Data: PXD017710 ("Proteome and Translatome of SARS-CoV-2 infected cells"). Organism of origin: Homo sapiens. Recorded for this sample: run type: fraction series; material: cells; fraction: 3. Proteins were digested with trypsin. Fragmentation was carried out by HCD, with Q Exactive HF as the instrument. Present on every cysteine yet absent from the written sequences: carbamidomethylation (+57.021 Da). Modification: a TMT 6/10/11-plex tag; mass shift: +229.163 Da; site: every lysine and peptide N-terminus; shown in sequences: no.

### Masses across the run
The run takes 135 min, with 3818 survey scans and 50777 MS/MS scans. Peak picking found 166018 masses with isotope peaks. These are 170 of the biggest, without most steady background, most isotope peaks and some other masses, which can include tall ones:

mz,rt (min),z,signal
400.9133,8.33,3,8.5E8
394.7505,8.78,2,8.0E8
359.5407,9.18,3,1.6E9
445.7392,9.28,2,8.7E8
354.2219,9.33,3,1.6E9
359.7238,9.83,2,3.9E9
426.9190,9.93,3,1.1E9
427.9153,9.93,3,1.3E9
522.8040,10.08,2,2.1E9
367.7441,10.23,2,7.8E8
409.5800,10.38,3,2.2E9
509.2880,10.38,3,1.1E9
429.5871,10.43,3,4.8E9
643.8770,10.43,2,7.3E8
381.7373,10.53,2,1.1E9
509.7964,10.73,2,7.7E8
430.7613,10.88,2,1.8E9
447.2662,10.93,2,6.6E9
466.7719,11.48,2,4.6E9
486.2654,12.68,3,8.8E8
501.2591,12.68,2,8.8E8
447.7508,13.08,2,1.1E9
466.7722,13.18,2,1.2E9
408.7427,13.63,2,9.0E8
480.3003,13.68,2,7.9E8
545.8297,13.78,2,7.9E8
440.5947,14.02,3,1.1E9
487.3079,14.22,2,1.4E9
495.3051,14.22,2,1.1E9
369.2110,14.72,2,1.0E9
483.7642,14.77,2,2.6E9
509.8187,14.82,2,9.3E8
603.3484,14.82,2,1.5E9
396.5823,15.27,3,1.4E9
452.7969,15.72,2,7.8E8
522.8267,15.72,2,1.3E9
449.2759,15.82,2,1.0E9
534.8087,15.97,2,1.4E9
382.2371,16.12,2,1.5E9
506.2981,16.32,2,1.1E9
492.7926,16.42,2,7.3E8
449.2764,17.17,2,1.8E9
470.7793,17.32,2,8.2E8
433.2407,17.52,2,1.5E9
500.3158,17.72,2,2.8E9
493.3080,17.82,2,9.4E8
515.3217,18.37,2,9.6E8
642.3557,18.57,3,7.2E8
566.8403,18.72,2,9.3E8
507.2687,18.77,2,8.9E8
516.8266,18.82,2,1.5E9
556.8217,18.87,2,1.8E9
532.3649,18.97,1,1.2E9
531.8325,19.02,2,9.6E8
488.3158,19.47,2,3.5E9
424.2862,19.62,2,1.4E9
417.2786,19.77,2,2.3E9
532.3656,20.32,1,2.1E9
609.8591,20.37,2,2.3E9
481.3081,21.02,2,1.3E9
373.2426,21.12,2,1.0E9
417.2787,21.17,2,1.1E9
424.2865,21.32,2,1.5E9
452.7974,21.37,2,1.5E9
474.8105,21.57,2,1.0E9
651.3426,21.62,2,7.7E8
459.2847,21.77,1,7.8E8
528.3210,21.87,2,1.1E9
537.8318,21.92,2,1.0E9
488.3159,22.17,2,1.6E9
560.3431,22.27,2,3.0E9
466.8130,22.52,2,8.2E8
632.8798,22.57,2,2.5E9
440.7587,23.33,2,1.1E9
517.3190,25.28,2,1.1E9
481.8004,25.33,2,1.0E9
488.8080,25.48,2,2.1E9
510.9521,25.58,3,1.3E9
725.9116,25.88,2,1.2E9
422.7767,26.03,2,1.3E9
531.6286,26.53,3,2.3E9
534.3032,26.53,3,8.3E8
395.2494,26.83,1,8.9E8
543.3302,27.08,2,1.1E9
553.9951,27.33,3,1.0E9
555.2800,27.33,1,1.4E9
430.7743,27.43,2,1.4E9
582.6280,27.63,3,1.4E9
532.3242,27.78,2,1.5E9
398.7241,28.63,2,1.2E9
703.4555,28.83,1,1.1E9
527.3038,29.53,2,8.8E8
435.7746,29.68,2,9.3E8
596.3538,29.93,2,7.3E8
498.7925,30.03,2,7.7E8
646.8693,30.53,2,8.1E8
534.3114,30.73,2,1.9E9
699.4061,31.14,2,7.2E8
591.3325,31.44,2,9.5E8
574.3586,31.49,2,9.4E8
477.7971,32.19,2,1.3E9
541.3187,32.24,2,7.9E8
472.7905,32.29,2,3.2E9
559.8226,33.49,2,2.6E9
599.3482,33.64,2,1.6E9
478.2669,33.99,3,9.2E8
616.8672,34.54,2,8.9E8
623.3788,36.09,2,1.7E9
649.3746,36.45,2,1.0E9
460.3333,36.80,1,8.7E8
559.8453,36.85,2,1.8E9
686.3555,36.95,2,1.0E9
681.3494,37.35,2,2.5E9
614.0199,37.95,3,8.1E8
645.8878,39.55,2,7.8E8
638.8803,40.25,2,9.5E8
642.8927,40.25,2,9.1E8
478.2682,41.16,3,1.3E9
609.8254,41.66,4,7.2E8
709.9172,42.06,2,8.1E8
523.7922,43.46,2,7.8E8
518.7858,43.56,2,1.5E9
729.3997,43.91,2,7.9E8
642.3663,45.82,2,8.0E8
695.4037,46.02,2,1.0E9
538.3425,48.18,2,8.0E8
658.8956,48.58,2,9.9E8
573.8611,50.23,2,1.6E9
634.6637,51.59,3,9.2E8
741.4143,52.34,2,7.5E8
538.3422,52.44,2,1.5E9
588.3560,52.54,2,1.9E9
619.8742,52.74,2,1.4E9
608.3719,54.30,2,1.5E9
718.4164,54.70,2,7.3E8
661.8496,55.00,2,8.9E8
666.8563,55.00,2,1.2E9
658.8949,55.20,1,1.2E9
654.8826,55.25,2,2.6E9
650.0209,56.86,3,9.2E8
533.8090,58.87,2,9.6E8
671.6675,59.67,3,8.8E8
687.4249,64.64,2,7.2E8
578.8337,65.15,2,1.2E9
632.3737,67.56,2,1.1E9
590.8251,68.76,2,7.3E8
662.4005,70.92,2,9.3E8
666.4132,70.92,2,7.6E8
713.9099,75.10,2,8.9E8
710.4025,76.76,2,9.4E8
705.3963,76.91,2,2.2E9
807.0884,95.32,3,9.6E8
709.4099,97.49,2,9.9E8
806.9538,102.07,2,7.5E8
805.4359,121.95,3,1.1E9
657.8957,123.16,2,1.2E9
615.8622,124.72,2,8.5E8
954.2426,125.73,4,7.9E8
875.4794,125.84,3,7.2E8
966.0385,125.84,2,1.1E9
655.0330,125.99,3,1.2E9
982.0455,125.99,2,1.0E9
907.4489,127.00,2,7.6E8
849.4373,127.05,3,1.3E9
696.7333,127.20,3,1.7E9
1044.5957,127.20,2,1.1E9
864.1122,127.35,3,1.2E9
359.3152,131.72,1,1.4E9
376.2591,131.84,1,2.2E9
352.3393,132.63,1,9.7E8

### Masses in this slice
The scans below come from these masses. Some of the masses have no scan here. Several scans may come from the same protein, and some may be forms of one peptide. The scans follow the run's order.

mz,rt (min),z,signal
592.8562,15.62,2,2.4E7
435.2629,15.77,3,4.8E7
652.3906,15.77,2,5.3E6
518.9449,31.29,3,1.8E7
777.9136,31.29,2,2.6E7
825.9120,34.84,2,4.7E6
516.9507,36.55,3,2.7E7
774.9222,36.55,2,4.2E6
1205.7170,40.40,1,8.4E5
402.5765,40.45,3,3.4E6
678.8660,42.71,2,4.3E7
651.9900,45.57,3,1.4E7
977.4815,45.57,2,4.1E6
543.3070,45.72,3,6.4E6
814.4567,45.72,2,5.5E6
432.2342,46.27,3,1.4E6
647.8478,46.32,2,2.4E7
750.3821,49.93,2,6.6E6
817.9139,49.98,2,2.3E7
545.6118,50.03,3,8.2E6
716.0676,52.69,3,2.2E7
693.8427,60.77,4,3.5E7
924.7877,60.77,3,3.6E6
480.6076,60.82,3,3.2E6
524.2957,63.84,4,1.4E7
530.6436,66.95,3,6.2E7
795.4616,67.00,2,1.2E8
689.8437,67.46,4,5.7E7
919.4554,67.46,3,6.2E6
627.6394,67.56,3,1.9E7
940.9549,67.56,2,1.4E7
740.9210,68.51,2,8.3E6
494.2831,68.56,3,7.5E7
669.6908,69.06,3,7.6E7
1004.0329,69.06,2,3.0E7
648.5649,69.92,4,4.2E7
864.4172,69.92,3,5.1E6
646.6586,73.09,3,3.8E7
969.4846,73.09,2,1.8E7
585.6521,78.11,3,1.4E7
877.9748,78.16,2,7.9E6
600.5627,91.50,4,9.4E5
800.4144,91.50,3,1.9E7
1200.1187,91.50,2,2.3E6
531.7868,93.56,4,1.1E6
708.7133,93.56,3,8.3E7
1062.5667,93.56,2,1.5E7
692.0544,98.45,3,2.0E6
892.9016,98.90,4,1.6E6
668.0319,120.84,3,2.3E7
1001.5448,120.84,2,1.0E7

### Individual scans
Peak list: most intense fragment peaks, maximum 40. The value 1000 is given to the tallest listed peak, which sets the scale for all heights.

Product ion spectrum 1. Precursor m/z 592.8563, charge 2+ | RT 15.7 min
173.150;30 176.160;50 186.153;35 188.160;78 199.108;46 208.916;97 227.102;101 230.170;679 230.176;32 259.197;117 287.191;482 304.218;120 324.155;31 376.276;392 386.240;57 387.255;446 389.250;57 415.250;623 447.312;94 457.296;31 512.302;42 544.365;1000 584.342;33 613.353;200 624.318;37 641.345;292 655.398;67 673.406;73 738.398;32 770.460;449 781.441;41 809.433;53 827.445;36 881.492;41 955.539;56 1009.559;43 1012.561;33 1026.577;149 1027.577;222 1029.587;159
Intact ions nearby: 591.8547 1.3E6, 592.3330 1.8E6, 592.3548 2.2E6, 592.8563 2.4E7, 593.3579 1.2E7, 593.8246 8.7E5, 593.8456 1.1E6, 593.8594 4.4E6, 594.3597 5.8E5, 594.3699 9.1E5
Candidates, best first:
1. GQPEPAK: confident, 99%
Assignments:
199.108: int PE-CO
227.102: int PE
230.170: cleaved tag
259.197: a1
287.191: b1
324.155: int PEP
376.276: y1
387.255: a2
415.250: b2
447.312: y2
512.302: b3
544.365: y3
584.342: parent-NH3 2+
613.353: a4
624.318: b4-NH3
641.345: b4
655.398: y4-H2O
673.406: y4
738.398: b5
770.460: y5
781.441: a6
809.433: b6
881.492: y6-NH3

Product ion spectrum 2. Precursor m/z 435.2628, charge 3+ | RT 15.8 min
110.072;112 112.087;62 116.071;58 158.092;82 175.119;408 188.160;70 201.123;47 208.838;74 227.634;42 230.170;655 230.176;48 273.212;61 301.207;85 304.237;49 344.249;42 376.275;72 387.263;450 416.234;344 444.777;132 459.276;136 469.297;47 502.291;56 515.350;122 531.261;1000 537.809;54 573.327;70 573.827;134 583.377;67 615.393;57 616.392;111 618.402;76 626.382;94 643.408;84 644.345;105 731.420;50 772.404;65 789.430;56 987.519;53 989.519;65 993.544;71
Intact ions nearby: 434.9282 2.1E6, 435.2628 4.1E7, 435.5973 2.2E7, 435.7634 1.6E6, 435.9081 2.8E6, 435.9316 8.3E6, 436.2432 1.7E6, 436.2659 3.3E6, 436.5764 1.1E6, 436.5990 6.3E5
Candidates, best first:
1. ADDIQKR: likely, 70%
2. ADDLQKR: unlikely, 25%
Leucine and isoleucine cannot be told apart here.
Assignments, assuming the first:
112.087: immonium R-NH3
158.092: y1-NH3
175.119: y1
230.170: cleaved tag
273.212: a1
301.207: b1
387.263: y4 2+
416.234: b2
444.777: y5 2+
502.291: y6 2+
515.350: y2-NH3
531.261: b3
643.408: y3-NH3
644.345: b4
772.404: b5

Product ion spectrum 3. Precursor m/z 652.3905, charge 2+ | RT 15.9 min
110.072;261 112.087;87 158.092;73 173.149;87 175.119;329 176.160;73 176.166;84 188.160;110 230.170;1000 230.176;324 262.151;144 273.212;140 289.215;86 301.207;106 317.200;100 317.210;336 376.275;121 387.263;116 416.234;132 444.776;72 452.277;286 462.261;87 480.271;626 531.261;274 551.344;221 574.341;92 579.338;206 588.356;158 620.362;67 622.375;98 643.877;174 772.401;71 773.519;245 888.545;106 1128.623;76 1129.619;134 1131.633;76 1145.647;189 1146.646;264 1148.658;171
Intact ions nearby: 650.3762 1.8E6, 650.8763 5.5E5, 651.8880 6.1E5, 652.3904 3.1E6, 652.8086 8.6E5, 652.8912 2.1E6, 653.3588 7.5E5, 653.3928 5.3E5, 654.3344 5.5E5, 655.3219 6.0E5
Candidates, best first:
1. ADDIQKR: likely, 70%
2. ADDLQKR: unlikely, 25%
Leucine and isoleucine cannot be told apart here.
Assignments, assuming the first:
112.087: immonium R-NH3
158.092: y1-NH3
175.119: y1
230.170: cleaved tag
273.212: a1
301.207: b1
387.263: y4 2+
416.234: b2
444.776: y5 2+
531.261: b3
643.877: parent-NH3 2+
772.401: b5
773.519: y4
888.545: y5

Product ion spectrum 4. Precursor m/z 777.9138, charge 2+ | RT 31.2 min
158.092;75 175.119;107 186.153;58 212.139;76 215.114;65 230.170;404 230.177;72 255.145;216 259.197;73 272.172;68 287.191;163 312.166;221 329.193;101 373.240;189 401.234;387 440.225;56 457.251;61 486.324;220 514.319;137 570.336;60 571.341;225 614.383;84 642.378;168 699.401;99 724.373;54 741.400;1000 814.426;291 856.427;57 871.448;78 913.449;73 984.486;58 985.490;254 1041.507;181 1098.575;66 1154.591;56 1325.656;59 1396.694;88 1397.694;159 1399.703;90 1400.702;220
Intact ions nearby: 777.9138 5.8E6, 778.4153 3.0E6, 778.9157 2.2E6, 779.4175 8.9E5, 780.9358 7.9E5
Candidates, best first:
1. GNLGAGN[Deamidated]GNLQGPR: confident, 99%
Assignments:
158.092: y1-NH3
175.119: y1
230.170: cleaved tag
255.145: y2-NH3
259.197: a1
272.172: y2
287.191: b1
312.166: y3-NH3
329.193: y3
373.240: a2
401.234: b2
440.225: y4-NH3
457.251: y4
486.324: a3
514.319: b3
570.336: y5
571.341: b4
614.383: a5
642.378: b5
699.401: b6
724.373: y7-NH3
741.400: y7
814.426: b7
856.427: y8
871.448: b8
913.449: y9
984.486: y10
985.490: b9
1041.507: y11
1098.575: b10
1154.591: y12

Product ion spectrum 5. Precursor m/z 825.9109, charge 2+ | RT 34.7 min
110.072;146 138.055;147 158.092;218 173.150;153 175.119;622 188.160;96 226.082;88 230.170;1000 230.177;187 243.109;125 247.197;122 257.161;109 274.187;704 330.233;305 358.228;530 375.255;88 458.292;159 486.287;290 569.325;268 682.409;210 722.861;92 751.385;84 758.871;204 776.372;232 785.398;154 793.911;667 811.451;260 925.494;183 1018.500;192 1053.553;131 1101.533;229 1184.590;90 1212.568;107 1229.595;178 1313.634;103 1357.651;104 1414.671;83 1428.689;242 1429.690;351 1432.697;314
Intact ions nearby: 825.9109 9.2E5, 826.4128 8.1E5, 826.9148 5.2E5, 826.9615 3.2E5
Candidates, best first:
1. QQM[Oxidation]LENQMEVR: confident, 99%
Assignments:
158.092: y1-NH3
175.119: y1
230.170: cleaved tag
257.161: y2-NH3
274.187: y2
330.233: a1
358.228: b1
458.292: a2
486.287: b2
569.325: b3-CH4SO
682.409: b4-CH4SO
776.372: y6
793.911: parent-CH4SO 2+
811.451: b5-CH4SO
925.494: b6-CH4SO
1018.500: y8
1053.553: b7-CH4SO
1101.533: y9-CH4SO
1184.590: b8-CH4SO
1229.595: y10-CH4SO
1313.634: b9-CH4SO

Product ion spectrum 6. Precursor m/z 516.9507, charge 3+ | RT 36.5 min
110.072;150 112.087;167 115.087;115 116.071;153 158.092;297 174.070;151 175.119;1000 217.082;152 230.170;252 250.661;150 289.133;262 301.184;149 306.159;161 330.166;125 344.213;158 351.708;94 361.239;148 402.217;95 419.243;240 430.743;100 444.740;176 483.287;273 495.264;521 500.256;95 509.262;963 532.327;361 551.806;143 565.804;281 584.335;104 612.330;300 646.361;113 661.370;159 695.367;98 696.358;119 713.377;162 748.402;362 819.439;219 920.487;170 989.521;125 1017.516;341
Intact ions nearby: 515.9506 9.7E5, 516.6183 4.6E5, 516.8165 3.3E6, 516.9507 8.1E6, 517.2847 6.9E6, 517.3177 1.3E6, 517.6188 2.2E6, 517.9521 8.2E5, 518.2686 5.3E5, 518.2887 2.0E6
Candidates, best first:
1. NRETASELLMR: confident, 99%
Assignments:
112.087: immonium R-NH3
158.092: y1-NH3
175.119: y1
217.082: int SE
230.170: cleaved tag
250.661: b2 2+
289.133: y2-NH3
306.159: y2
330.166: int SEL
344.213: b1
402.217: y3-NH3
419.243: y3
444.740: b6 2+
483.287: b2-NH3
500.256: b7-H2O 2+
509.262: b7 2+
532.327: y4
565.804: b8 2+
612.330: b3-NH3
661.370: y5
713.377: b4-NH3
748.402: y6
819.439: y7
920.487: y8
989.521: a7
1017.516: b7

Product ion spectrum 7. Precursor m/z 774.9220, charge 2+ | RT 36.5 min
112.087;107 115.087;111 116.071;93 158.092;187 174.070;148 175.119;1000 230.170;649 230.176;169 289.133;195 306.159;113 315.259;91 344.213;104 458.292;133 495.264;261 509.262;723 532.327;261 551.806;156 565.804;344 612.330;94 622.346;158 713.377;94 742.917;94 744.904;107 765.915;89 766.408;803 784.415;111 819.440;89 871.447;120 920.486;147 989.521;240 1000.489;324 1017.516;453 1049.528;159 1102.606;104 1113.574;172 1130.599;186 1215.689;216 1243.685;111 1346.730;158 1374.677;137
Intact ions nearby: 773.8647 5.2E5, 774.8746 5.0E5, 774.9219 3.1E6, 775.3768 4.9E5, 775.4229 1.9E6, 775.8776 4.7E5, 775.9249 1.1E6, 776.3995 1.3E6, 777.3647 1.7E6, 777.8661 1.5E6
The same neutral mass as scan 6, at another charge and at about the same time. Recurring here: scan 6's b7, b7 2+, b8 2+, y1, y2, y4, y7 and y8.
Candidates, best first:
1. NRETASELLMR: confident, 99%
Assignments:
112.087: immonium R-NH3
158.092: y1-NH3
175.119: y1
230.170: cleaved tag
289.133: y2-NH3
306.159: y2
344.213: b1
509.262: b7 2+
532.327: y4
565.804: b8 2+
612.330: b3-NH3
622.346: b9 2+
713.377: b4-NH3
765.915: parent-H2O 2+
766.408: parent-NH3 2+
784.415: b5-NH3
819.440: y7
871.447: b6-NH3
920.486: y8
989.521: a7
1000.489: b7-NH3
1017.516: b7
1049.528: y9
1102.606: a8
1113.574: b8-NH3
1130.599: b8
1215.689: a9
1243.685: b9

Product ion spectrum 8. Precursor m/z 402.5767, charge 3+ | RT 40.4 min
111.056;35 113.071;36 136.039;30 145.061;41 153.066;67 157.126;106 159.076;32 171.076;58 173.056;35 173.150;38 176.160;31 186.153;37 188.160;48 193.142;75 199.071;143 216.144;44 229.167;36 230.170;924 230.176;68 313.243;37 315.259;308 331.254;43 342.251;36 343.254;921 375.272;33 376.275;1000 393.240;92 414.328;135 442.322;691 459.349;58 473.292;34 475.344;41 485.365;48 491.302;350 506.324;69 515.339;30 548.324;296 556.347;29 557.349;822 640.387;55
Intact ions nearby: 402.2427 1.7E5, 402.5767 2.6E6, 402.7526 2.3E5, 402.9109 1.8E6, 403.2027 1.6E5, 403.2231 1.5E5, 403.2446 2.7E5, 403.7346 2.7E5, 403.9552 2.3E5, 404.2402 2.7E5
Candidates, best first:
1. LVDTGDK: confident, 99%
Assignments:
145.061: int GD-CO
159.076: int TG
173.056: int GD
230.170: cleaved tag
315.259: a1
343.254: b1
376.275: y1
414.328: a2
442.322: b2
473.292: y2-H2O
491.302: y2
548.324: y3
557.349: b3
640.387: b4-H2O

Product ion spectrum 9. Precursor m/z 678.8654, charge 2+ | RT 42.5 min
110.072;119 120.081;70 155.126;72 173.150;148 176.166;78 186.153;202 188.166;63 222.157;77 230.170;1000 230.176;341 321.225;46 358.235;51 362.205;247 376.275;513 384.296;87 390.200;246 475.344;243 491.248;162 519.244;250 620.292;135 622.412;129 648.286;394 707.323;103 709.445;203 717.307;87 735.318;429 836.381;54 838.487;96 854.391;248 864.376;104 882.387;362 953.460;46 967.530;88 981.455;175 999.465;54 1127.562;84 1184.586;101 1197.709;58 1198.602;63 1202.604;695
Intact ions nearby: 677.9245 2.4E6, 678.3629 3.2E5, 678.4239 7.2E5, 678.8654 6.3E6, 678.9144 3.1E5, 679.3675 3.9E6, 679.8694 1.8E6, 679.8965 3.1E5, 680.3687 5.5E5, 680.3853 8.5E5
Candidates, best first:
1. CEESFVK: confident, 99%
Assignments:
120.081: immonium F
230.170: cleaved tag
362.205: a1
376.275: y1
390.200: b1
475.344: y2
491.248: a2
519.244: b2
620.292: a3
622.412: y3
648.286: b3
707.323: a4
709.445: y4
717.307: b4-H2O
735.318: b4
838.487: y5
854.391: a5
864.376: b5-H2O
882.387: b5
953.460: a6
967.530: y6
981.455: b6

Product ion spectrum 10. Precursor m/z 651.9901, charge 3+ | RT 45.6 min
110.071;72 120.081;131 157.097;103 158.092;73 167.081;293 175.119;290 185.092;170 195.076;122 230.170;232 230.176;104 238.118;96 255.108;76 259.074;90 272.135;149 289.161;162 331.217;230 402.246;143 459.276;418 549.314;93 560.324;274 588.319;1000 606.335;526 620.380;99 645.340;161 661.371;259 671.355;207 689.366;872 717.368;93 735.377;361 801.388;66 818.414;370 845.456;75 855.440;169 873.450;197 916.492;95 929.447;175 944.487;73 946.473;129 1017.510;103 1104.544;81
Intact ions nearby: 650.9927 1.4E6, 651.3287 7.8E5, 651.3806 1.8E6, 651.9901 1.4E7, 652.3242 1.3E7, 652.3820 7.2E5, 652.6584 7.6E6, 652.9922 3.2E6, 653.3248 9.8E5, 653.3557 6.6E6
Candidates, best first:
1. TQETPSAQM[Oxidation]EGFLNR: confident, 99%
Assignments:
120.081: immonium F
157.097: int PS-CO
158.092: y1-NH3
167.081: int PS-H2O
175.119: y1
185.092: int PS
230.170: cleaved tag
272.135: y2-NH3
289.161: y2
331.217: b1
402.246: y3
459.276: b2
549.314: y4
560.324: a3
588.319: b3
606.335: y5
661.371: a4
671.355: b4-H2O
689.366: b4
717.368: y6-H2O
735.377: y6
818.414: y7-CH4SO
845.456: a6
855.440: b6-H2O
873.450: b6
916.492: a7
944.487: b7
946.473: y8-CH4SO
1017.510: y9-CH4SO
1104.544: y10-CH4SO

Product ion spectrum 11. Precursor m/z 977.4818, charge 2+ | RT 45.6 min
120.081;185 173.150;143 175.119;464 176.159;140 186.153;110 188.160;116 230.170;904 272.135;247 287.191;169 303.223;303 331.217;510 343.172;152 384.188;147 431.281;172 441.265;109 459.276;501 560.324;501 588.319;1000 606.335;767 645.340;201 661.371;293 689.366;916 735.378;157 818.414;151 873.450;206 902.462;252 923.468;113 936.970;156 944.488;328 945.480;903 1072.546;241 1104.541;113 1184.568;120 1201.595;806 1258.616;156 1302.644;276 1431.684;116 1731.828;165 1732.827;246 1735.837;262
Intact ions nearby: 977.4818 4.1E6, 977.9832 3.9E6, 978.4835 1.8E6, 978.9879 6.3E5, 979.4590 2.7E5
The same neutral mass as scan 10, at another charge and at about the same time. The peaks in common include scan 10's b2, b3, b4, b6, b7, y1, y5 and y6.
Candidates, best first:
1. TQETPSAQM[Oxidation]EGFLNR: confident, 99%
Assignments:
120.081: immonium F
175.119: y1
230.170: cleaved tag
272.135: y2-NH3
303.223: a1
331.217: b1
384.188: int PSAQ
431.281: a2
441.265: b2-H2O
459.276: b2
560.324: a3
588.319: b3
606.335: y5
661.371: a4
689.366: b4
735.378: y6
818.414: y7-CH4SO
873.450: b6
944.488: b7
945.480: parent-CH4SO 2+
1072.546: b8
1104.541: y10-CH4SO
1201.595: y11-CH4SO
1302.644: y12-CH4SO
1431.684: y13-CH4SO

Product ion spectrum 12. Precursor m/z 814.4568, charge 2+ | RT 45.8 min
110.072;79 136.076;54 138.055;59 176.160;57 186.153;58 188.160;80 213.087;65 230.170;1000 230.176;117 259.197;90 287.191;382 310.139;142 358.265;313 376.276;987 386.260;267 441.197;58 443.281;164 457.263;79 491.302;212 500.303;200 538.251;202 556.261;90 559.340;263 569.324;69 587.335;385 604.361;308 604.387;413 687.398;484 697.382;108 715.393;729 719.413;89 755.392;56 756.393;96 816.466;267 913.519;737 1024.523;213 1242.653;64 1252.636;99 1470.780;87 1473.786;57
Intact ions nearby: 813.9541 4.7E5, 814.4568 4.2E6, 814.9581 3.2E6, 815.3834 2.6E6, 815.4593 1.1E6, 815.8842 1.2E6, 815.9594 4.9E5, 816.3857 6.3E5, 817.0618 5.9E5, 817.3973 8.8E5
Candidates, best first:
1. GVGGSQPPDIDK: confident, 99%
Assignments:
213.087: int PD
230.170: cleaved tag
259.197: a1
287.191: b1
310.139: int PPD
358.265: a2
376.276: y1
386.260: b2
441.197: int PDID
443.281: b3
457.263: y6 2+
491.302: y2
500.303: b4
538.251: int PPDID
559.340: a5
569.324: b5-H2O
587.335: b5
604.387: y3
687.398: a6
697.382: b6-H2O
715.393: b6
719.413: y4
816.466: y5
913.519: y6
1024.523: b9
1242.653: y10
1252.636: b11

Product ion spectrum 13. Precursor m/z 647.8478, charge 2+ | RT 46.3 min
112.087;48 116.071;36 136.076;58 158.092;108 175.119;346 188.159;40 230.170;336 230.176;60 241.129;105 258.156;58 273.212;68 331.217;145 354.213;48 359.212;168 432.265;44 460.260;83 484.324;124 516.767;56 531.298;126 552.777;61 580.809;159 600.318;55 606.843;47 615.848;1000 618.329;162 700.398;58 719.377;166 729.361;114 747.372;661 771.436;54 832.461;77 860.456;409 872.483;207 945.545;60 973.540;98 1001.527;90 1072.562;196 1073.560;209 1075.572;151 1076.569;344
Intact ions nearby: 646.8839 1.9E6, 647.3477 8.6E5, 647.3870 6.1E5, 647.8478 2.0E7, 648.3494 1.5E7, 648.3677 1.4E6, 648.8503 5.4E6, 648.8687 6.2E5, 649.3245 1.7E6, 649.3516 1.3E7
Candidates, best first:
1. ETASELLM[Oxidation]R: confident, 99%
Assignments:
112.087: immonium R-NH3
158.092: y1-NH3
175.119: y1
230.170: cleaved tag
258.156: y2-CH4SO
331.217: a1
359.212: b1
432.265: a2
460.260: b2
484.324: y4-CH4SO
531.298: b3
600.318: b4-H2O
615.848: parent-CH4SO 2+
618.329: b4
700.398: y6-CH4SO
719.377: a5
729.361: b5-H2O
747.372: b5
771.436: y7-CH4SO
832.461: a6
860.456: b6
872.483: y8-CH4SO
945.545: a7
973.540: b7

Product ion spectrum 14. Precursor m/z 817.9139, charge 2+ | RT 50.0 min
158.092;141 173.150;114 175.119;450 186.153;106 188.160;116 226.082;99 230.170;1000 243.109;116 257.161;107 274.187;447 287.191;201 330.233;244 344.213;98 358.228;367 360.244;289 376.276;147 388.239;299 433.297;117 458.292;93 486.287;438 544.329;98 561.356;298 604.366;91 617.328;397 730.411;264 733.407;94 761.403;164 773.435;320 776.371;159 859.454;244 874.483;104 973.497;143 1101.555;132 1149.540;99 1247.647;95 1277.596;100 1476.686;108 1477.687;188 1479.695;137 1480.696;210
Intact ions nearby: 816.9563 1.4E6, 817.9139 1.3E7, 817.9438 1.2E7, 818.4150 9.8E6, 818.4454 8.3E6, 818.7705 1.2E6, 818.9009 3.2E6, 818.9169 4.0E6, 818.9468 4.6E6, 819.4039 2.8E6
Against scan 5, the neutral mass is about 15.99 Da lighter. The peaks in common include scan 5's b1, b2, y1, y2 and y6.
Candidates, best first:
1. QQMLENQMEVR: confident, 99%
Assignments:
158.092: y1-NH3
175.119: y1
230.170: cleaved tag
243.109: int NQ
257.161: y2-NH3
274.187: y2
330.233: a1
358.228: b1
458.292: a2
486.287: b2
617.328: b3
730.411: b4
776.371: y6
859.454: b5
973.497: b6
1101.555: b7
1149.540: y9
1277.596: y10
Likely also present: GTPFETPDQGK (2+, m/z 817.94): y1 376.276, b2 388.239, y2 433.297, y3 561.356, b5 761.403, y5 773.435, y6 874.483, y9 1247.647

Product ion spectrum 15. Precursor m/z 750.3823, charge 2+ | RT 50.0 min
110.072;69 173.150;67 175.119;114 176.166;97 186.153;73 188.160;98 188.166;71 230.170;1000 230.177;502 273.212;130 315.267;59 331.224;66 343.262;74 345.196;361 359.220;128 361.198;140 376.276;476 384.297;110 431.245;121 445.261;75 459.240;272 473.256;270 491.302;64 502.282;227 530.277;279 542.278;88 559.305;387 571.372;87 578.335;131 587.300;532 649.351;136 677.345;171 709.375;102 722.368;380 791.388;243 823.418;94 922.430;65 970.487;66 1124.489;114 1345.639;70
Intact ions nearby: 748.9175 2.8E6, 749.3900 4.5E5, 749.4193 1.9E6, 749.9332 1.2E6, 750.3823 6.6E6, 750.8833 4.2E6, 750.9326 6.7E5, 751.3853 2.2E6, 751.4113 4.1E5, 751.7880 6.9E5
Candidates, best first:
1. DNAFNMSDK: confident, 99%
Assignments:
230.170: cleaved tag
345.196: b1
376.276: y1
431.245: a2
459.240: b2
491.302: y2
502.282: a3
530.277: b3
578.335: y3
649.351: a4
677.345: b4
709.375: y4
791.388: b5
823.418: y5
922.430: b6
970.487: y6
1124.489: b8

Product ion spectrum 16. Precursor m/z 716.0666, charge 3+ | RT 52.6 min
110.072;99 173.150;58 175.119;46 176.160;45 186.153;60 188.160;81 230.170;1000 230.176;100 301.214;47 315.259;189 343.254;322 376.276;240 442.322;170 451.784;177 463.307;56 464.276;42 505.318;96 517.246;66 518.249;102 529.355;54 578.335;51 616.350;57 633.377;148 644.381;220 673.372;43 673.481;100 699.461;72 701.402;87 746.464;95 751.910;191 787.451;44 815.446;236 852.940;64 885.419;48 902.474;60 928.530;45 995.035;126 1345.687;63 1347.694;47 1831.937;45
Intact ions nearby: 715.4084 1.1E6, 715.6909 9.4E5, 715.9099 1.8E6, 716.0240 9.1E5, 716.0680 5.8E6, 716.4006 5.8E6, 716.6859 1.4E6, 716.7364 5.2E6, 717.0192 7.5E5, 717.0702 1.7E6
Candidates, best first:
1. LVSDGNINSDRIQEK: confident, 99%
Assignments:
230.170: cleaved tag
315.259: a1
343.254: b1
376.276: y1
442.322: b2
451.784: y5 2+
505.318: y2
529.355: b3
616.350: y3-NH3
633.377: y3
644.381: b4
701.402: b5
746.464: y4
751.910: y11 2+
787.451: a6
815.446: b6
852.940: y13 2+
902.474: y14 2+
928.530: b7

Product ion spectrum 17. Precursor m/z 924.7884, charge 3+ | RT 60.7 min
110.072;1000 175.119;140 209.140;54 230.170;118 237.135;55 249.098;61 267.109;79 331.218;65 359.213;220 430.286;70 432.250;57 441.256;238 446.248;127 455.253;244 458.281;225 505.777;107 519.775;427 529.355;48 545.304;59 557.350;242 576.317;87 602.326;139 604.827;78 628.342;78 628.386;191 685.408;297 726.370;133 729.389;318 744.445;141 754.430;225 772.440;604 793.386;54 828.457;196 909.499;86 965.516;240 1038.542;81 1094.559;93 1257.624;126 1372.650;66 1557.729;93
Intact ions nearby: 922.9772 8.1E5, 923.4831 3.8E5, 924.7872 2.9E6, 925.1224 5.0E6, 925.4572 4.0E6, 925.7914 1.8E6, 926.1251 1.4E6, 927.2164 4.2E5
Candidates, best first:
1. EVVAGSHELGQDYEHVTM[Oxidation]LQER: confident, 99%
Assignments:
110.072: immonium H
175.119: y1
209.140: int HV-CO
230.170: cleaved tag
237.135: int HV
249.098: int HE-H2O
267.109: int HE
331.218: a1
359.213: b1
430.286: a2
446.248: b7-H2O 2+
455.253: b7 2+
458.281: b2
519.775: b8 2+
529.355: a3
545.304: y4
557.350: b3
576.317: b9 2+
604.827: b10 2+
628.342: y5-CH4SO
628.386: b4
685.408: b5
726.370: b12 2+
729.389: y6-CH4SO
744.445: a6
754.430: b6-H2O
772.440: b6
793.386: y6
828.457: y7-CH4SO
909.499: b7
965.516: y8-CH4SO
1038.542: b8
1094.559: y9-CH4SO
1257.624: y10-CH4SO
1372.650: y11-CH4SO
1557.729: y13-CH4SO

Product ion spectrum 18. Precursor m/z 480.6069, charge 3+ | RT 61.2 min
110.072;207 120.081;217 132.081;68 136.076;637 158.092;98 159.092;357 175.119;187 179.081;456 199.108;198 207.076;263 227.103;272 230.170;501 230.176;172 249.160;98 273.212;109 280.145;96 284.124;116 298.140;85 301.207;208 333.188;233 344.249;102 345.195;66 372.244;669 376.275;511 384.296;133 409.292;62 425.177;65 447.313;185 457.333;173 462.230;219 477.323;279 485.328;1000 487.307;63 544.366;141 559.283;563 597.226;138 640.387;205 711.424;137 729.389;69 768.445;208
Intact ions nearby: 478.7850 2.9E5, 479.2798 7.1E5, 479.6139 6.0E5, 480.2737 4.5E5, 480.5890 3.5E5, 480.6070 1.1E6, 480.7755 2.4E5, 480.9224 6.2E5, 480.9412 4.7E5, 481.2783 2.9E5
Candidates, best first:
1. AALPEGLPEASR: confident, 99%
Assignments:
158.092: y1-NH3
175.119: y1
199.108: int PE-CO
227.103: int PE
230.170: cleaved tag
273.212: a1
280.145: y5 2+
284.124: int PEG
298.140: int PEA
301.207: b1
333.188: y3
344.249: a2
372.244: b2
457.333: a3
462.230: y4
485.328: b3
559.283: y5
711.424: b5
729.389: y7
768.445: b6

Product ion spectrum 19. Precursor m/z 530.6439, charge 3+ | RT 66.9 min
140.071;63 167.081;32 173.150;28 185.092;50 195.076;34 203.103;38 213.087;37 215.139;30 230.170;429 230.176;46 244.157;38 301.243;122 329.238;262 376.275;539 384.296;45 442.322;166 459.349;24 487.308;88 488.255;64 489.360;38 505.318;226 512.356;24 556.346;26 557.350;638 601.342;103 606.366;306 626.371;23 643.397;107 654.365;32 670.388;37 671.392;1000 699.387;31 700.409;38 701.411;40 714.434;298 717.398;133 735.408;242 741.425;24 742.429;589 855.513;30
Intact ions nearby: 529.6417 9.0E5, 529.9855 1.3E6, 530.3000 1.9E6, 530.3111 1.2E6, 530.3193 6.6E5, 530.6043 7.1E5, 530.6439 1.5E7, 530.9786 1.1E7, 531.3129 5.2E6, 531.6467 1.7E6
Candidates, best first:
1. VLDNAIETEK: confident, 99%
Assignments:
230.170: cleaved tag
244.157: y2-H2O 2+
301.243: a1
329.238: b1
376.275: y1
442.322: b2
487.308: y2-H2O
505.318: y2
557.350: b3
606.366: y3
643.397: a4
654.365: b4-NH3
671.392: b4
714.434: a5
717.398: y4-H2O
735.408: y4
742.429: b5
855.513: b6

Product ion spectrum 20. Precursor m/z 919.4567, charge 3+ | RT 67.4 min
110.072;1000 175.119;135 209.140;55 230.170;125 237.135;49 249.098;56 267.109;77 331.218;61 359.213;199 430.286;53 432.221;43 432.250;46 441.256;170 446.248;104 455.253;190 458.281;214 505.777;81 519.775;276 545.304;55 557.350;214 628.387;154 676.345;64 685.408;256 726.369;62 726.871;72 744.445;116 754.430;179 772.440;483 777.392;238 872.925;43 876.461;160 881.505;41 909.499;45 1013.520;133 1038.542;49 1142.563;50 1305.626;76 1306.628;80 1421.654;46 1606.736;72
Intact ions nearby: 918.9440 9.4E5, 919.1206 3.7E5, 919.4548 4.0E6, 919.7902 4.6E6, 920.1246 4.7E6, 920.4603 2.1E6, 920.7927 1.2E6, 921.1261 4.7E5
Relative to scan 17, this peptide measures about 16.00 Da lighter. The peaks in common include scan 17's b6, b7, b7 2+, b8, b8 2+, b12 2+, y1 and y4. Moved by the same mass: scan 17's y6 to 777.392.
Candidates, best first:
1. EVVAGSHELGQDYEHVTMLQER: confident, 99%
Assignments:
110.072: immonium H
175.119: y1
209.140: int HV-CO
230.170: cleaved tag
237.135: int HV
249.098: int HE-H2O
267.109: int HE
331.218: a1
359.213: b1
430.286: a2
432.221: y3
446.248: b7-H2O 2+
455.253: b7 2+
458.281: b2
519.775: b8 2+
545.304: y4
557.350: b3
628.387: b4
676.345: y5
685.408: b5
726.369: b12 2+
726.871: b12 2+ 13C
744.445: a6
754.430: b6-H2O
772.440: b6
777.392: y6
876.461: y7
881.505: a7
909.499: b7
1013.520: y8
1038.542: b8
1142.563: y9
1305.626: y10
1306.628: y10 13C

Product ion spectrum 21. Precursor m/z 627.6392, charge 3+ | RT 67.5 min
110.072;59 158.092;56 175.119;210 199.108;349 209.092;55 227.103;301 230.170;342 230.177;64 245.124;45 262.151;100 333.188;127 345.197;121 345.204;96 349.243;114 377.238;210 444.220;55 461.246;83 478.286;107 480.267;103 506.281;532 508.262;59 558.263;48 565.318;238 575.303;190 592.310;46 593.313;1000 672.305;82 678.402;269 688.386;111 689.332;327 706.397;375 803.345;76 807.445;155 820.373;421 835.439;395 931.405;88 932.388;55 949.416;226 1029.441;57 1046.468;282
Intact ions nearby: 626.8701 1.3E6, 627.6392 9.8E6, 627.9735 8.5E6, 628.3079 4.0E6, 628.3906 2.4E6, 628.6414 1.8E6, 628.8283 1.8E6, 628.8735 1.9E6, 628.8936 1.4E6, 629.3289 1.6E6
Candidates, best first:
1. FESLEPEMNNQASR: confident, 99%
Assignments:
158.092: y1-NH3
175.119: y1
199.108: int EP-CO
209.092: int EP-H2O
227.103: int EP
230.170: cleaved tag
245.124: y2-NH3
262.151: y2
333.188: y3
349.243: a1
377.238: b1
444.220: y4-NH3
461.246: y4
478.286: a2
506.281: b2
558.263: y5-NH3
565.318: a3
575.303: b3-H2O
593.313: b3
672.305: y6-NH3
678.402: a4
688.386: b4-H2O
689.332: y6
706.397: b4
803.345: y7-NH3
807.445: a5
820.373: y7
835.439: b5
931.405: y8-H2O
932.388: y8-NH3
949.416: y8
1029.441: y9-NH3
1046.468: y9

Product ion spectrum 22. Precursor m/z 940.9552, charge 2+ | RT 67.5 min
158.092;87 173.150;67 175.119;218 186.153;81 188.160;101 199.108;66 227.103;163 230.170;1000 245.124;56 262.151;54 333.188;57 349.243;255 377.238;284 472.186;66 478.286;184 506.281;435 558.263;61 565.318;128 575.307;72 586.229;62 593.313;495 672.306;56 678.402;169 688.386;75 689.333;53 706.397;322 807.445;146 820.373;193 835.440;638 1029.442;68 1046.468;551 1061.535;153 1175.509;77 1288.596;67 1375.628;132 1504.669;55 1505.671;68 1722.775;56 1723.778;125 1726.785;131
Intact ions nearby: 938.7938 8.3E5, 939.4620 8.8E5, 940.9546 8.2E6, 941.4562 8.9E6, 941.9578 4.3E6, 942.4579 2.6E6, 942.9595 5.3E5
The same neutral mass as scan 21, at another charge and at about the same time. Shared peaks include scan 21's b4, b5, y1, y2, y3, y6, y7 and y9.
Candidates, best first:
1. FESLEPEMNNQASR: confident, 99%
Assignments:
158.092: y1-NH3
175.119: y1
199.108: int EP-CO
227.103: int EP
230.170: cleaved tag
245.124: y2-NH3
262.151: y2
333.188: y3
349.243: a1
377.238: b1
472.186: int PEMN
478.286: a2
506.281: b2
558.263: y5-NH3
565.318: a3
575.307: b3-H2O
586.229: int PEMNN
593.313: b3
672.306: y6-NH3
678.402: a4
688.386: b4-H2O
689.333: y6
706.397: b4
807.445: a5
820.373: y7
835.440: b5
1029.442: y9-NH3
1046.468: y9
1061.535: b7
1175.509: y10
1288.596: y11
1375.628: y12
1504.669: y13
1505.671: y13 13C

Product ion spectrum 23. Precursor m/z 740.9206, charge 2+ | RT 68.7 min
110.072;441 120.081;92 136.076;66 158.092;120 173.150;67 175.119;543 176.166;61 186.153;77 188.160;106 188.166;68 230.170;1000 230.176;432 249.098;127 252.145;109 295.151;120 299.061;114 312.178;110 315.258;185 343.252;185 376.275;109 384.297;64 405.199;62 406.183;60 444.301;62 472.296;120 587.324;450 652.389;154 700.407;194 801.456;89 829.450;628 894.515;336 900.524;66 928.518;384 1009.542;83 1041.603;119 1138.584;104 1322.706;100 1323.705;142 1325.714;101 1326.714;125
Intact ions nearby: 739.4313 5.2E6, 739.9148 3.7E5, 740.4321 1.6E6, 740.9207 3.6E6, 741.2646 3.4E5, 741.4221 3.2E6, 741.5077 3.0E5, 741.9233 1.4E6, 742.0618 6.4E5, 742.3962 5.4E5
Candidates, best first:
1. LEDLEVIQHR: confident, 99%
Assignments:
110.072: immonium H
158.092: y1-NH3
175.119: y1
230.170: cleaved tag
295.151: y2-NH3
312.178: y2
315.258: a1
343.252: b1
444.301: a2
472.296: b2
587.324: b3
652.389: y5
700.407: b4
801.456: a5
829.450: b5
894.515: y7
900.524: a6
928.518: b6
1009.542: y8
1041.603: b7
1138.584: y9

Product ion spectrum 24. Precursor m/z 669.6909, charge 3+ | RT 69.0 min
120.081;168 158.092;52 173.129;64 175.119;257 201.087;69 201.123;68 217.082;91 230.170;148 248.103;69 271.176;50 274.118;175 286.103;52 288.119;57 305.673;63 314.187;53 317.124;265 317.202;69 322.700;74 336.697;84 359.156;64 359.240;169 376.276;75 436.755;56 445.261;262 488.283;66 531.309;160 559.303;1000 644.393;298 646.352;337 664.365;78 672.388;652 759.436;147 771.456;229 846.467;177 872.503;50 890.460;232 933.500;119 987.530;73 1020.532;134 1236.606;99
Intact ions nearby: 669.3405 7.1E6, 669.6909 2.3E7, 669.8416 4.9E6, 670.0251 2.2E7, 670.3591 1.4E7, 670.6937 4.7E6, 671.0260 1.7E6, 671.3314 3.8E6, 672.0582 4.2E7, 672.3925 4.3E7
Candidates, best first:
1. SQNIVTDSSSLSAEAIR: confident, 99%
Assignments:
158.092: y1-NH3
173.129: int VT-CO
175.119: y1
201.087: int AE
201.123: int VT
217.082: int TD
230.170: cleaved tag
271.176: y2-NH3
288.119: int SAE
317.202: b1
359.156: int SAEA
359.240: y3
445.261: b2
488.283: y4
531.309: a3
559.303: b3
644.393: a4
646.352: y6
672.388: b4
759.436: y7
771.456: b5
846.467: y8
872.503: b6
933.500: y9
987.530: b7
1020.532: y10
1236.606: y12

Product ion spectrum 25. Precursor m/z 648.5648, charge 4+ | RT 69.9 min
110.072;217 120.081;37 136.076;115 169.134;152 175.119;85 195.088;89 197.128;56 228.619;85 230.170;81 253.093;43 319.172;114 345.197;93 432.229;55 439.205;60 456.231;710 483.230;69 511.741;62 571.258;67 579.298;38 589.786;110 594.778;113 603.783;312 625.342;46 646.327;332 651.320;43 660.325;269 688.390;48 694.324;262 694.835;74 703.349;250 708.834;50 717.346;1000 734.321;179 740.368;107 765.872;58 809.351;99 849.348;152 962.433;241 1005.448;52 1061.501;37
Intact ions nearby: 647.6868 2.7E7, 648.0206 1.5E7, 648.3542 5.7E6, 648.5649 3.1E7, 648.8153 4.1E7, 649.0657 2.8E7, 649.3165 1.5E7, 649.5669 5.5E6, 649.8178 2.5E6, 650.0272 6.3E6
Candidates, best first:
1. DSFDDRGPSLNPVLDYDHGSR: confident, 99%
Assignments:
110.072: immonium H
120.081: immonium F
136.076: immonium Y
169.134: int PV-CO
175.119: y1
195.088: int HG
197.128: int PV
228.619: y4 2+
230.170: cleaved tag
253.093: int DH
319.172: y3
345.197: b1
432.229: b2
439.205: y4-NH3
456.231: y4
483.230: b6 2+
511.741: b7 2+
571.258: y5
579.298: b3
594.778: b9-H2O 2+
603.783: b9 2+
651.320: b10-H2O 2+
660.325: b10 2+
694.324: b4
708.834: b11-NH3 2+
717.346: b11 2+
734.321: y6
765.872: b12 2+
809.351: b5
849.348: y7
962.433: y8
1005.448: b7-NH3
1061.501: y9

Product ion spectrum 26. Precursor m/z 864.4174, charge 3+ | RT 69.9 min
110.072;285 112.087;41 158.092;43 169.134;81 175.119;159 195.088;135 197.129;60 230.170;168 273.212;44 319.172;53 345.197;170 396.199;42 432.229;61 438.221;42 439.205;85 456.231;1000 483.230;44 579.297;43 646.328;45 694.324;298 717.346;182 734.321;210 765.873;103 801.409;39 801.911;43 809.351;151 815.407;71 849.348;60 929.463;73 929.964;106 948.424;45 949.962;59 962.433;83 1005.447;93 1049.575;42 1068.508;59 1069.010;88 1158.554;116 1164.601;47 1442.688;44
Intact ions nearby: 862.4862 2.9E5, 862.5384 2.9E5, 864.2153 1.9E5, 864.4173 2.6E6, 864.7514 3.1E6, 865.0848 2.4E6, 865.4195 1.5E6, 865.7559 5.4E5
The same neutral mass as scan 25, in a different charge state and at about the same time. Recurring here: scan 25's b11 2+, b12 2+, y1, y3, y4, y6, y7 and y8.
Candidates, best first:
1. DSFDDRGPSLNPVLDYDHGSR: confident, 99%
Assignments:
110.072: immonium H
112.087: immonium R-NH3
158.092: y1-NH3
169.134: int PV-CO
175.119: y1
195.088: int HG
197.129: int PV
230.170: cleaved tag
319.172: y3
345.197: b1
432.229: b2
438.221: y4-H2O
439.205: y4-NH3
456.231: y4
483.230: b6 2+
579.297: b3
694.324: b4
717.346: b11 2+
734.321: y6
765.873: b12 2+
809.351: b5
815.407: b13 2+
849.348: y7
929.463: b15 2+
929.964: b15 2+ 13C
948.424: b6-NH3
962.433: y8
1005.447: b7-NH3
1068.508: b17 2+
1069.010: b17 2+ 13C
1158.554: y10

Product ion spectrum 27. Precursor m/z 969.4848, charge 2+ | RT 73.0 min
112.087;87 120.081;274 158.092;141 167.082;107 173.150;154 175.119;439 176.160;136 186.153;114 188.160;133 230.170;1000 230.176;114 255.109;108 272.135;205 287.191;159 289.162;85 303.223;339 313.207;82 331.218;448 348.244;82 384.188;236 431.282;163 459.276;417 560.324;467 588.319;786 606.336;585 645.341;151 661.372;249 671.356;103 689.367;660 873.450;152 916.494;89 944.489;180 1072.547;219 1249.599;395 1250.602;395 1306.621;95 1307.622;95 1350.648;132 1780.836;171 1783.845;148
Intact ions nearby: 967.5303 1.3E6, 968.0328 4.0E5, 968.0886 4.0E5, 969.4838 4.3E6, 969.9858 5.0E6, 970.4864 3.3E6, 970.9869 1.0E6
Relative to scan 10, the neutral mass is about 15.99 Da lighter. Shared peaks include that scan's b2, b3, b4, b6, b7, y1, y2 and y5.
Candidates, best first:
1. TQETPSAQMEGFLNR: confident, 99%
Assignments:
112.087: immonium R-NH3
120.081: immonium F
158.092: y1-NH3
175.119: y1
230.170: cleaved tag
272.135: y2-NH3
289.162: y2
303.223: a1
331.218: b1
384.188: int PSAQ
431.282: a2
459.276: b2
560.324: a3
588.319: b3
606.336: y5
661.372: a4
671.356: b4-H2O
689.367: b4
873.450: b6
916.494: a7
944.489: b7
1072.547: b8
1249.599: y11
1250.602: y11 13C
1350.648: y12

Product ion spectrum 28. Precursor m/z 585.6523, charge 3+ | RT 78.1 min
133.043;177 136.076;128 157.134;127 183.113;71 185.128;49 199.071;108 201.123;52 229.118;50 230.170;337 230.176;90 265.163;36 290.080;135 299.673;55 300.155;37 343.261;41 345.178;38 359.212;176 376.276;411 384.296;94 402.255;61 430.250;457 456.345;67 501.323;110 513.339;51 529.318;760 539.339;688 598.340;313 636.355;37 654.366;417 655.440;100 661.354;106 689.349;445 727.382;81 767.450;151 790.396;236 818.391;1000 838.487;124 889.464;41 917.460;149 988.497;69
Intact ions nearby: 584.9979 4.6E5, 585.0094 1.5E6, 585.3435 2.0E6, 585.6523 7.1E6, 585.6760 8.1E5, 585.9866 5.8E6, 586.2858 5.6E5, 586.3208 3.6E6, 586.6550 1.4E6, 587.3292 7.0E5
Candidates, best first:
1. EAVCEVALDYK: confident, 99%
Assignments:
133.043: immonium C(cam)
136.076: immonium Y
157.134: int AL-CO
185.128: int AL
201.123: int EV-CO
229.118: int EV
230.170: cleaved tag
290.080: int CE
300.155: int EVA
359.212: b1
376.276: y1
402.255: a2
430.250: b2
501.323: a3
529.318: b3
539.339: y2
636.355: y3-H2O
654.366: y3
661.354: a4
689.349: b4
767.450: y4
790.396: a5
818.391: b5
838.487: y5
889.464: a6
917.460: b6
988.497: b7

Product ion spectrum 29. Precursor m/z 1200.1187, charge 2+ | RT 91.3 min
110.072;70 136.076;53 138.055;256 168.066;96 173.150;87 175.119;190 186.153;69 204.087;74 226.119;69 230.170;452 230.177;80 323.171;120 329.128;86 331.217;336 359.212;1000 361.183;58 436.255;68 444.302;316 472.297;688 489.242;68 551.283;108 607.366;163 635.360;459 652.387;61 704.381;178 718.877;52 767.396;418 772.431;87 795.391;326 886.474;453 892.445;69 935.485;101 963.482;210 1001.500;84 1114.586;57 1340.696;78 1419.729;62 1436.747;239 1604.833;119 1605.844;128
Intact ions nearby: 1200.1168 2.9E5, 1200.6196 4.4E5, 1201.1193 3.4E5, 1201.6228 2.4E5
Candidates, best first:
1. EIYCPAPPQIDNGIIQGER: confident, 99%
Assignments:
136.076: immonium Y
175.119: y1
226.119: int PQ
230.170: cleaved tag
323.171: int PPQ
329.128: int CPA
331.217: a1
359.212: b1
361.183: y3
436.255: int PPQI
444.302: a2
472.297: b2
489.242: y4
551.283: int PPQID
607.366: a3
635.360: b3
718.877: y13 2+
767.396: a4
772.431: y7
795.391: b4
886.474: y8
892.445: b5
935.485: a6
963.482: b6
1001.500: y9
1114.586: y10
1419.729: y13-NH3
1436.747: y13
1604.833: y15
1605.844: y15 13C

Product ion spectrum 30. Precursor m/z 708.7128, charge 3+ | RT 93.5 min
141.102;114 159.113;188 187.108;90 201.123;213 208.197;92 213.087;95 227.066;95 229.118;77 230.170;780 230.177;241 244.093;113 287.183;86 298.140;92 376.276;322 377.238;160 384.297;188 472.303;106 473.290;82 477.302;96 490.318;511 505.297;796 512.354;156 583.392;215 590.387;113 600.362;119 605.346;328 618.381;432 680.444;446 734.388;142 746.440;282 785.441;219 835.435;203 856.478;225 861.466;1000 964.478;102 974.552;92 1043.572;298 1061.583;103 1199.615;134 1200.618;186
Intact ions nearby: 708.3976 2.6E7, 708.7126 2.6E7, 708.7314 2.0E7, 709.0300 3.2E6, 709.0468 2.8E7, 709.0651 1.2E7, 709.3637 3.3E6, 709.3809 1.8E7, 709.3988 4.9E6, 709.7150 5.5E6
Candidates, best first:
1. FQIQDISVETEDNK: confident, 99%
Assignments:
159.113: int SV-CO
187.108: int SV
201.123: int IS
229.118: int DI
230.170: cleaved tag
244.093: int QD
376.276: y1
377.238: b1
473.290: y2-NH3
477.302: a2
490.318: y2
505.297: b2
590.387: a3
605.346: y3
618.381: b3
734.388: y4
746.440: b4
835.435: y5
861.466: b5
964.478: y6
974.552: b6
1043.572: b7-H2O
1061.583: b7

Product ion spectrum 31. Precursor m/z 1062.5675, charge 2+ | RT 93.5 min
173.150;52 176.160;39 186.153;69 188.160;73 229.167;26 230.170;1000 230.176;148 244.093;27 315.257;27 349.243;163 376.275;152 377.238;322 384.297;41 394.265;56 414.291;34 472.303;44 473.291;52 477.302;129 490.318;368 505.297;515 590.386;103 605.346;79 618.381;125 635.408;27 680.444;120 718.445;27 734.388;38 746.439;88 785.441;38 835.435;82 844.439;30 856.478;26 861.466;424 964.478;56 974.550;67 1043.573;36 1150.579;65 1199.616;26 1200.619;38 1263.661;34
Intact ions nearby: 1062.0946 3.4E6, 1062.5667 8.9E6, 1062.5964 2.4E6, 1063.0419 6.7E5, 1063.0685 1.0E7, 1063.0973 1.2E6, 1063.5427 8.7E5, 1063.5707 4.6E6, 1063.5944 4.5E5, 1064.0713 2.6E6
Same neutral mass as scan 30, at another charge and at about the same time. The peaks in common include scan 30's b5, b6, y1, y2, y3, y4, y5 and y6.
Candidates, best first:
1. FQIQDISVETEDNK: confident, 99%
Assignments:
230.170: cleaved tag
244.093: int QD
349.243: a1
376.275: y1
377.238: b1
473.291: y2-NH3
477.302: a2
490.318: y2
505.297: b2
590.386: a3
605.346: y3
618.381: b3
718.445: a4
734.388: y4
746.439: b4
835.435: y5
844.439: b5-NH3
861.466: b5
964.478: y6
974.550: b6
1043.573: b7-H2O
1150.579: y8
1263.661: y9

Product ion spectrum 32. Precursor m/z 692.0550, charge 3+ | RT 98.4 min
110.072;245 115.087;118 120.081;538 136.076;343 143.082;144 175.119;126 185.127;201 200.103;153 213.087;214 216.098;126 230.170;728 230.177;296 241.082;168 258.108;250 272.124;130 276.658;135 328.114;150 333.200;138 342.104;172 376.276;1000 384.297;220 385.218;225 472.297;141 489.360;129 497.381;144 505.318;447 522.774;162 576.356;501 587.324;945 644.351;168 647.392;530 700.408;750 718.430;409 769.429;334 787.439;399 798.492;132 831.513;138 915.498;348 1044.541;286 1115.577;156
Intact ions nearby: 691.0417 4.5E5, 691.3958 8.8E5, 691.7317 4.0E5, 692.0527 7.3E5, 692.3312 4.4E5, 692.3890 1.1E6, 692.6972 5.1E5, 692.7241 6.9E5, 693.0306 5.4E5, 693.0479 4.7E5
Candidates, best first:
1. IEDLSQEAQLAAAEK: confident, 99%
Assignments:
115.087: int AA-CO
143.082: int AA
185.127: int LA
200.103: int AQ
216.098: int SQ
230.170: cleaved tag
258.108: int QE
272.124: int AAE
376.276: y1
472.297: b2
505.318: y2
576.356: y3
587.324: b3
647.392: y4
700.408: b4
718.430: y5
769.429: b5-H2O
787.439: b5
831.513: y6
915.498: b6
1044.541: b7
1115.577: b8

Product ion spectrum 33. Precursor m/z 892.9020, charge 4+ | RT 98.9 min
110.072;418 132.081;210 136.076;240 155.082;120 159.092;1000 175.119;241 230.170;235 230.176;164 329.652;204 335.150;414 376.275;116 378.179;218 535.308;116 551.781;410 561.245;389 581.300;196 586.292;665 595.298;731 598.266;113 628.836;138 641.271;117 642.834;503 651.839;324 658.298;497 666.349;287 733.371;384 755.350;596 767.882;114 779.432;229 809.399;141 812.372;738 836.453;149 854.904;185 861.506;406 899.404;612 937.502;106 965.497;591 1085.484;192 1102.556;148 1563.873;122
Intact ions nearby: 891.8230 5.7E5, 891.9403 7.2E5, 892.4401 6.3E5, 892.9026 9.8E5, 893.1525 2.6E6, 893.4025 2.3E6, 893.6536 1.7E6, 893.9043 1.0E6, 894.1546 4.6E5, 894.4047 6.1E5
Candidates, best first:
1. GFTMIGEHSIYCTVNNDEGEWSGPPPECR: confident, 99%
Assignments:
110.072: immonium H
136.076: immonium Y
155.082: int GP
159.092: immonium W
175.119: y1
230.170: cleaved tag
329.652: y5 2+
335.150: y2
378.179: y6 2+
535.308: b3
551.781: b8 2+
561.245: y4
586.292: b9-H2O 2+
595.298: b9 2+
641.271: y5-NH3
642.834: b10-H2O 2+
651.839: b10 2+
658.298: y5
666.349: b4
733.371: b11 2+
755.350: y6
779.432: b5
812.372: y7
836.453: b6
854.904: b13-H2O 2+
899.404: y8
937.502: a7
965.497: b7
1085.484: y9
1102.556: b8

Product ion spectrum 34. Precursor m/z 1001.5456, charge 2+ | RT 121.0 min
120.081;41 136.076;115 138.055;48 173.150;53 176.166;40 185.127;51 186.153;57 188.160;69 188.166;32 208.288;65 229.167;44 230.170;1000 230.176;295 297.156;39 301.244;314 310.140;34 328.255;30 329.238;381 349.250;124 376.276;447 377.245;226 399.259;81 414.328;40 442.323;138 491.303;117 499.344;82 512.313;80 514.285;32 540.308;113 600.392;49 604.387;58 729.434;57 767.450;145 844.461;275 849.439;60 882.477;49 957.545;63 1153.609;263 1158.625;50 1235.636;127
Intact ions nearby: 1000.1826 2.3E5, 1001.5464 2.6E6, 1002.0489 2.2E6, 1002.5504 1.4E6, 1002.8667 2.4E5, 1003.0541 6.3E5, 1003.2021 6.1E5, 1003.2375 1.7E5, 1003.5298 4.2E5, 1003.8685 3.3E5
Candidates, best first:
1. VLGTEDLYDYIDK: confident, 99%
Assignments:
136.076: immonium Y
230.170: cleaved tag
301.244: a1
329.238: b1
376.276: y1
414.328: a2
442.323: b2
491.303: y2
499.344: b3
600.392: b4
604.387: y3
729.434: b5
767.450: y4
844.461: b6
882.477: y5
957.545: b7
1158.625: y7
1235.636: b9

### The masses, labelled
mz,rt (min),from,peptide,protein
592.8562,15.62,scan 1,GQPEPAK,RBM28
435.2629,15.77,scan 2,ADDIQKR (I or L uncertain),SPTBN1 (or a close relative)
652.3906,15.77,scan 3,ADDIQKR (I or L uncertain),SPTBN1 (or a close relative)
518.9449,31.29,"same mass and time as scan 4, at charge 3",GNLGAGN[Deamidated]GNLQGPR,MATR3
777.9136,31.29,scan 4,GNLGAGN[Deamidated]GNLQGPR,MATR3
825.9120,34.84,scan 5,QQM[Oxidation]LENQMEVR,SPTBN1
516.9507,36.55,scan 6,NRETASELLMR,SPTBN1
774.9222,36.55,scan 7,NRETASELLMR,SPTBN1
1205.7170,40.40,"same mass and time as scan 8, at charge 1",LVDTGDK,SPTBN1
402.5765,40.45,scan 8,LVDTGDK,SPTBN1
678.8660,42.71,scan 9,CEESFVK,CD55 (or a close relative)
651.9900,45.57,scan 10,TQETPSAQM[Oxidation]EGFLNR,SPTBN1
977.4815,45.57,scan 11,TQETPSAQM[Oxidation]EGFLNR,SPTBN1
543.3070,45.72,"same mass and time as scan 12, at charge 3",GVGGSQPPDIDK,ANPEP
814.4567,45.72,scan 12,GVGGSQPPDIDK,ANPEP
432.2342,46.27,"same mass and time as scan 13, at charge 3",ETASELLM[Oxidation]R,SPTBN1
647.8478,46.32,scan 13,ETASELLM[Oxidation]R,SPTBN1
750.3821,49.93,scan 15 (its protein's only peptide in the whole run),DNAFNMSDK,MOSPD2 (rests on one peptide)
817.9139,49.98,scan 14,QQMLENQMEVR,SPTBN1
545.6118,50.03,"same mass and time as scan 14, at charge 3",QQMLENQMEVR,SPTBN1
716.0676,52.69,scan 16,LVSDGNINSDRIQEK,SPTBN1
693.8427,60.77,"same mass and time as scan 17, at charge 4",EVVAGSHELGQDYEHVTM[Oxidation]LQER,SPTBN1
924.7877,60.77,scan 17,EVVAGSHELGQDYEHVTM[Oxidation]LQER,SPTBN1
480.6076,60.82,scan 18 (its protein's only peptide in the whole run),AALPEGLPEASR,GDF15 (rests on one peptide)
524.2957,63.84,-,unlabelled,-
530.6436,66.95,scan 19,VLDNAIETEK,SPTBN1
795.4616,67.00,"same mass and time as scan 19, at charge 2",VLDNAIETEK,SPTBN1
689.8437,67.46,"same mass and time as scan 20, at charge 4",EVVAGSHELGQDYEHVTMLQER,SPTBN1
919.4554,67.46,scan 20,EVVAGSHELGQDYEHVTMLQER,SPTBN1
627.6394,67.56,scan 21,FESLEPEMNNQASR,SPTBN1
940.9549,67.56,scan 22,FESLEPEMNNQASR,SPTBN1
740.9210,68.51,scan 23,LEDLEVIQHR,SPTBN1
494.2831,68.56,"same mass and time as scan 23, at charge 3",LEDLEVIQHR,SPTBN1
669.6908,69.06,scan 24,SQNIVTDSSSLSAEAIR,SPTBN1
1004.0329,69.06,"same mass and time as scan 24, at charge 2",SQNIVTDSSSLSAEAIR,SPTBN1
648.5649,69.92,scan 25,DSFDDRGPSLNPVLDYDHGSR,MATR3
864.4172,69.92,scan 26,DSFDDRGPSLNPVLDYDHGSR,MATR3
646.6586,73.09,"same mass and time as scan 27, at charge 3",TQETPSAQMEGFLNR,SPTBN1
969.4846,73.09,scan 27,TQETPSAQMEGFLNR,SPTBN1
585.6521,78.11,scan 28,EAVCEVALDYK,SPTBN1
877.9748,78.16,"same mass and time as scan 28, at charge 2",EAVCEVALDYK,SPTBN1
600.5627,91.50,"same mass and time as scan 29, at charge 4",EIYCPAPPQIDNGIIQGER,CD55
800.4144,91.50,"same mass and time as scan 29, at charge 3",EIYCPAPPQIDNGIIQGER,CD55
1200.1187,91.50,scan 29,EIYCPAPPQIDNGIIQGER,CD55
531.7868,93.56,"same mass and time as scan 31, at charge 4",FQIQDISVETEDNK,SPTBN1 (or a close relative)
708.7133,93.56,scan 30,FQIQDISVETEDNK,SPTBN1 (or a close relative)
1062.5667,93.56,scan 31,FQIQDISVETEDNK,SPTBN1 (or a close relative)
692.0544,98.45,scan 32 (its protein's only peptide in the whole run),IEDLSQEAQLAAAEK,NACA4P (rests on one peptide)
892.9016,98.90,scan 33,GFTMIGEHSIYCTVNNDEGEWSGPPPECR,CD55
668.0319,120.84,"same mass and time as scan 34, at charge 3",VLGTEDLYDYIDK,CSNK2A1
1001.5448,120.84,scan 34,VLGTEDLYDYIDK,CSNK2A1

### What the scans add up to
- Scans 2, 3, 5, 6, 7, 8, 10, 11, 13, 14, 16, 17, 19, 20, 21, 22, 23, 24, 27, 28, 30 and 31: 14 peptides of Spectrin beta chain, non-erythrocytic 1 (SPTBN1, Q01082). These scans cover residues 157-170, 293-302, 881-904, 1235-1249, 1260-1270, 1422-1432, 1548-1564, 1718-1739, 1879-1885, 1907-1913, 2192-2206 and 2259-2269 of its 2364 residues. 2 of the peptides could also come from a close relative.
- Scans 4, 25 and 26: 2 peptides of Matrin-3 (MATR3, P43243). These scans cover residues 187-207 and 374-387 of its 847 residues.
- Scans 9, 29 and 33: 3 peptides of Complement decay-accelerating factor (CD55, P08174). These scans cover residues 65-71, 222-240 and 256-284 of its 381 residues. 1 of the peptides could also come from a close relative.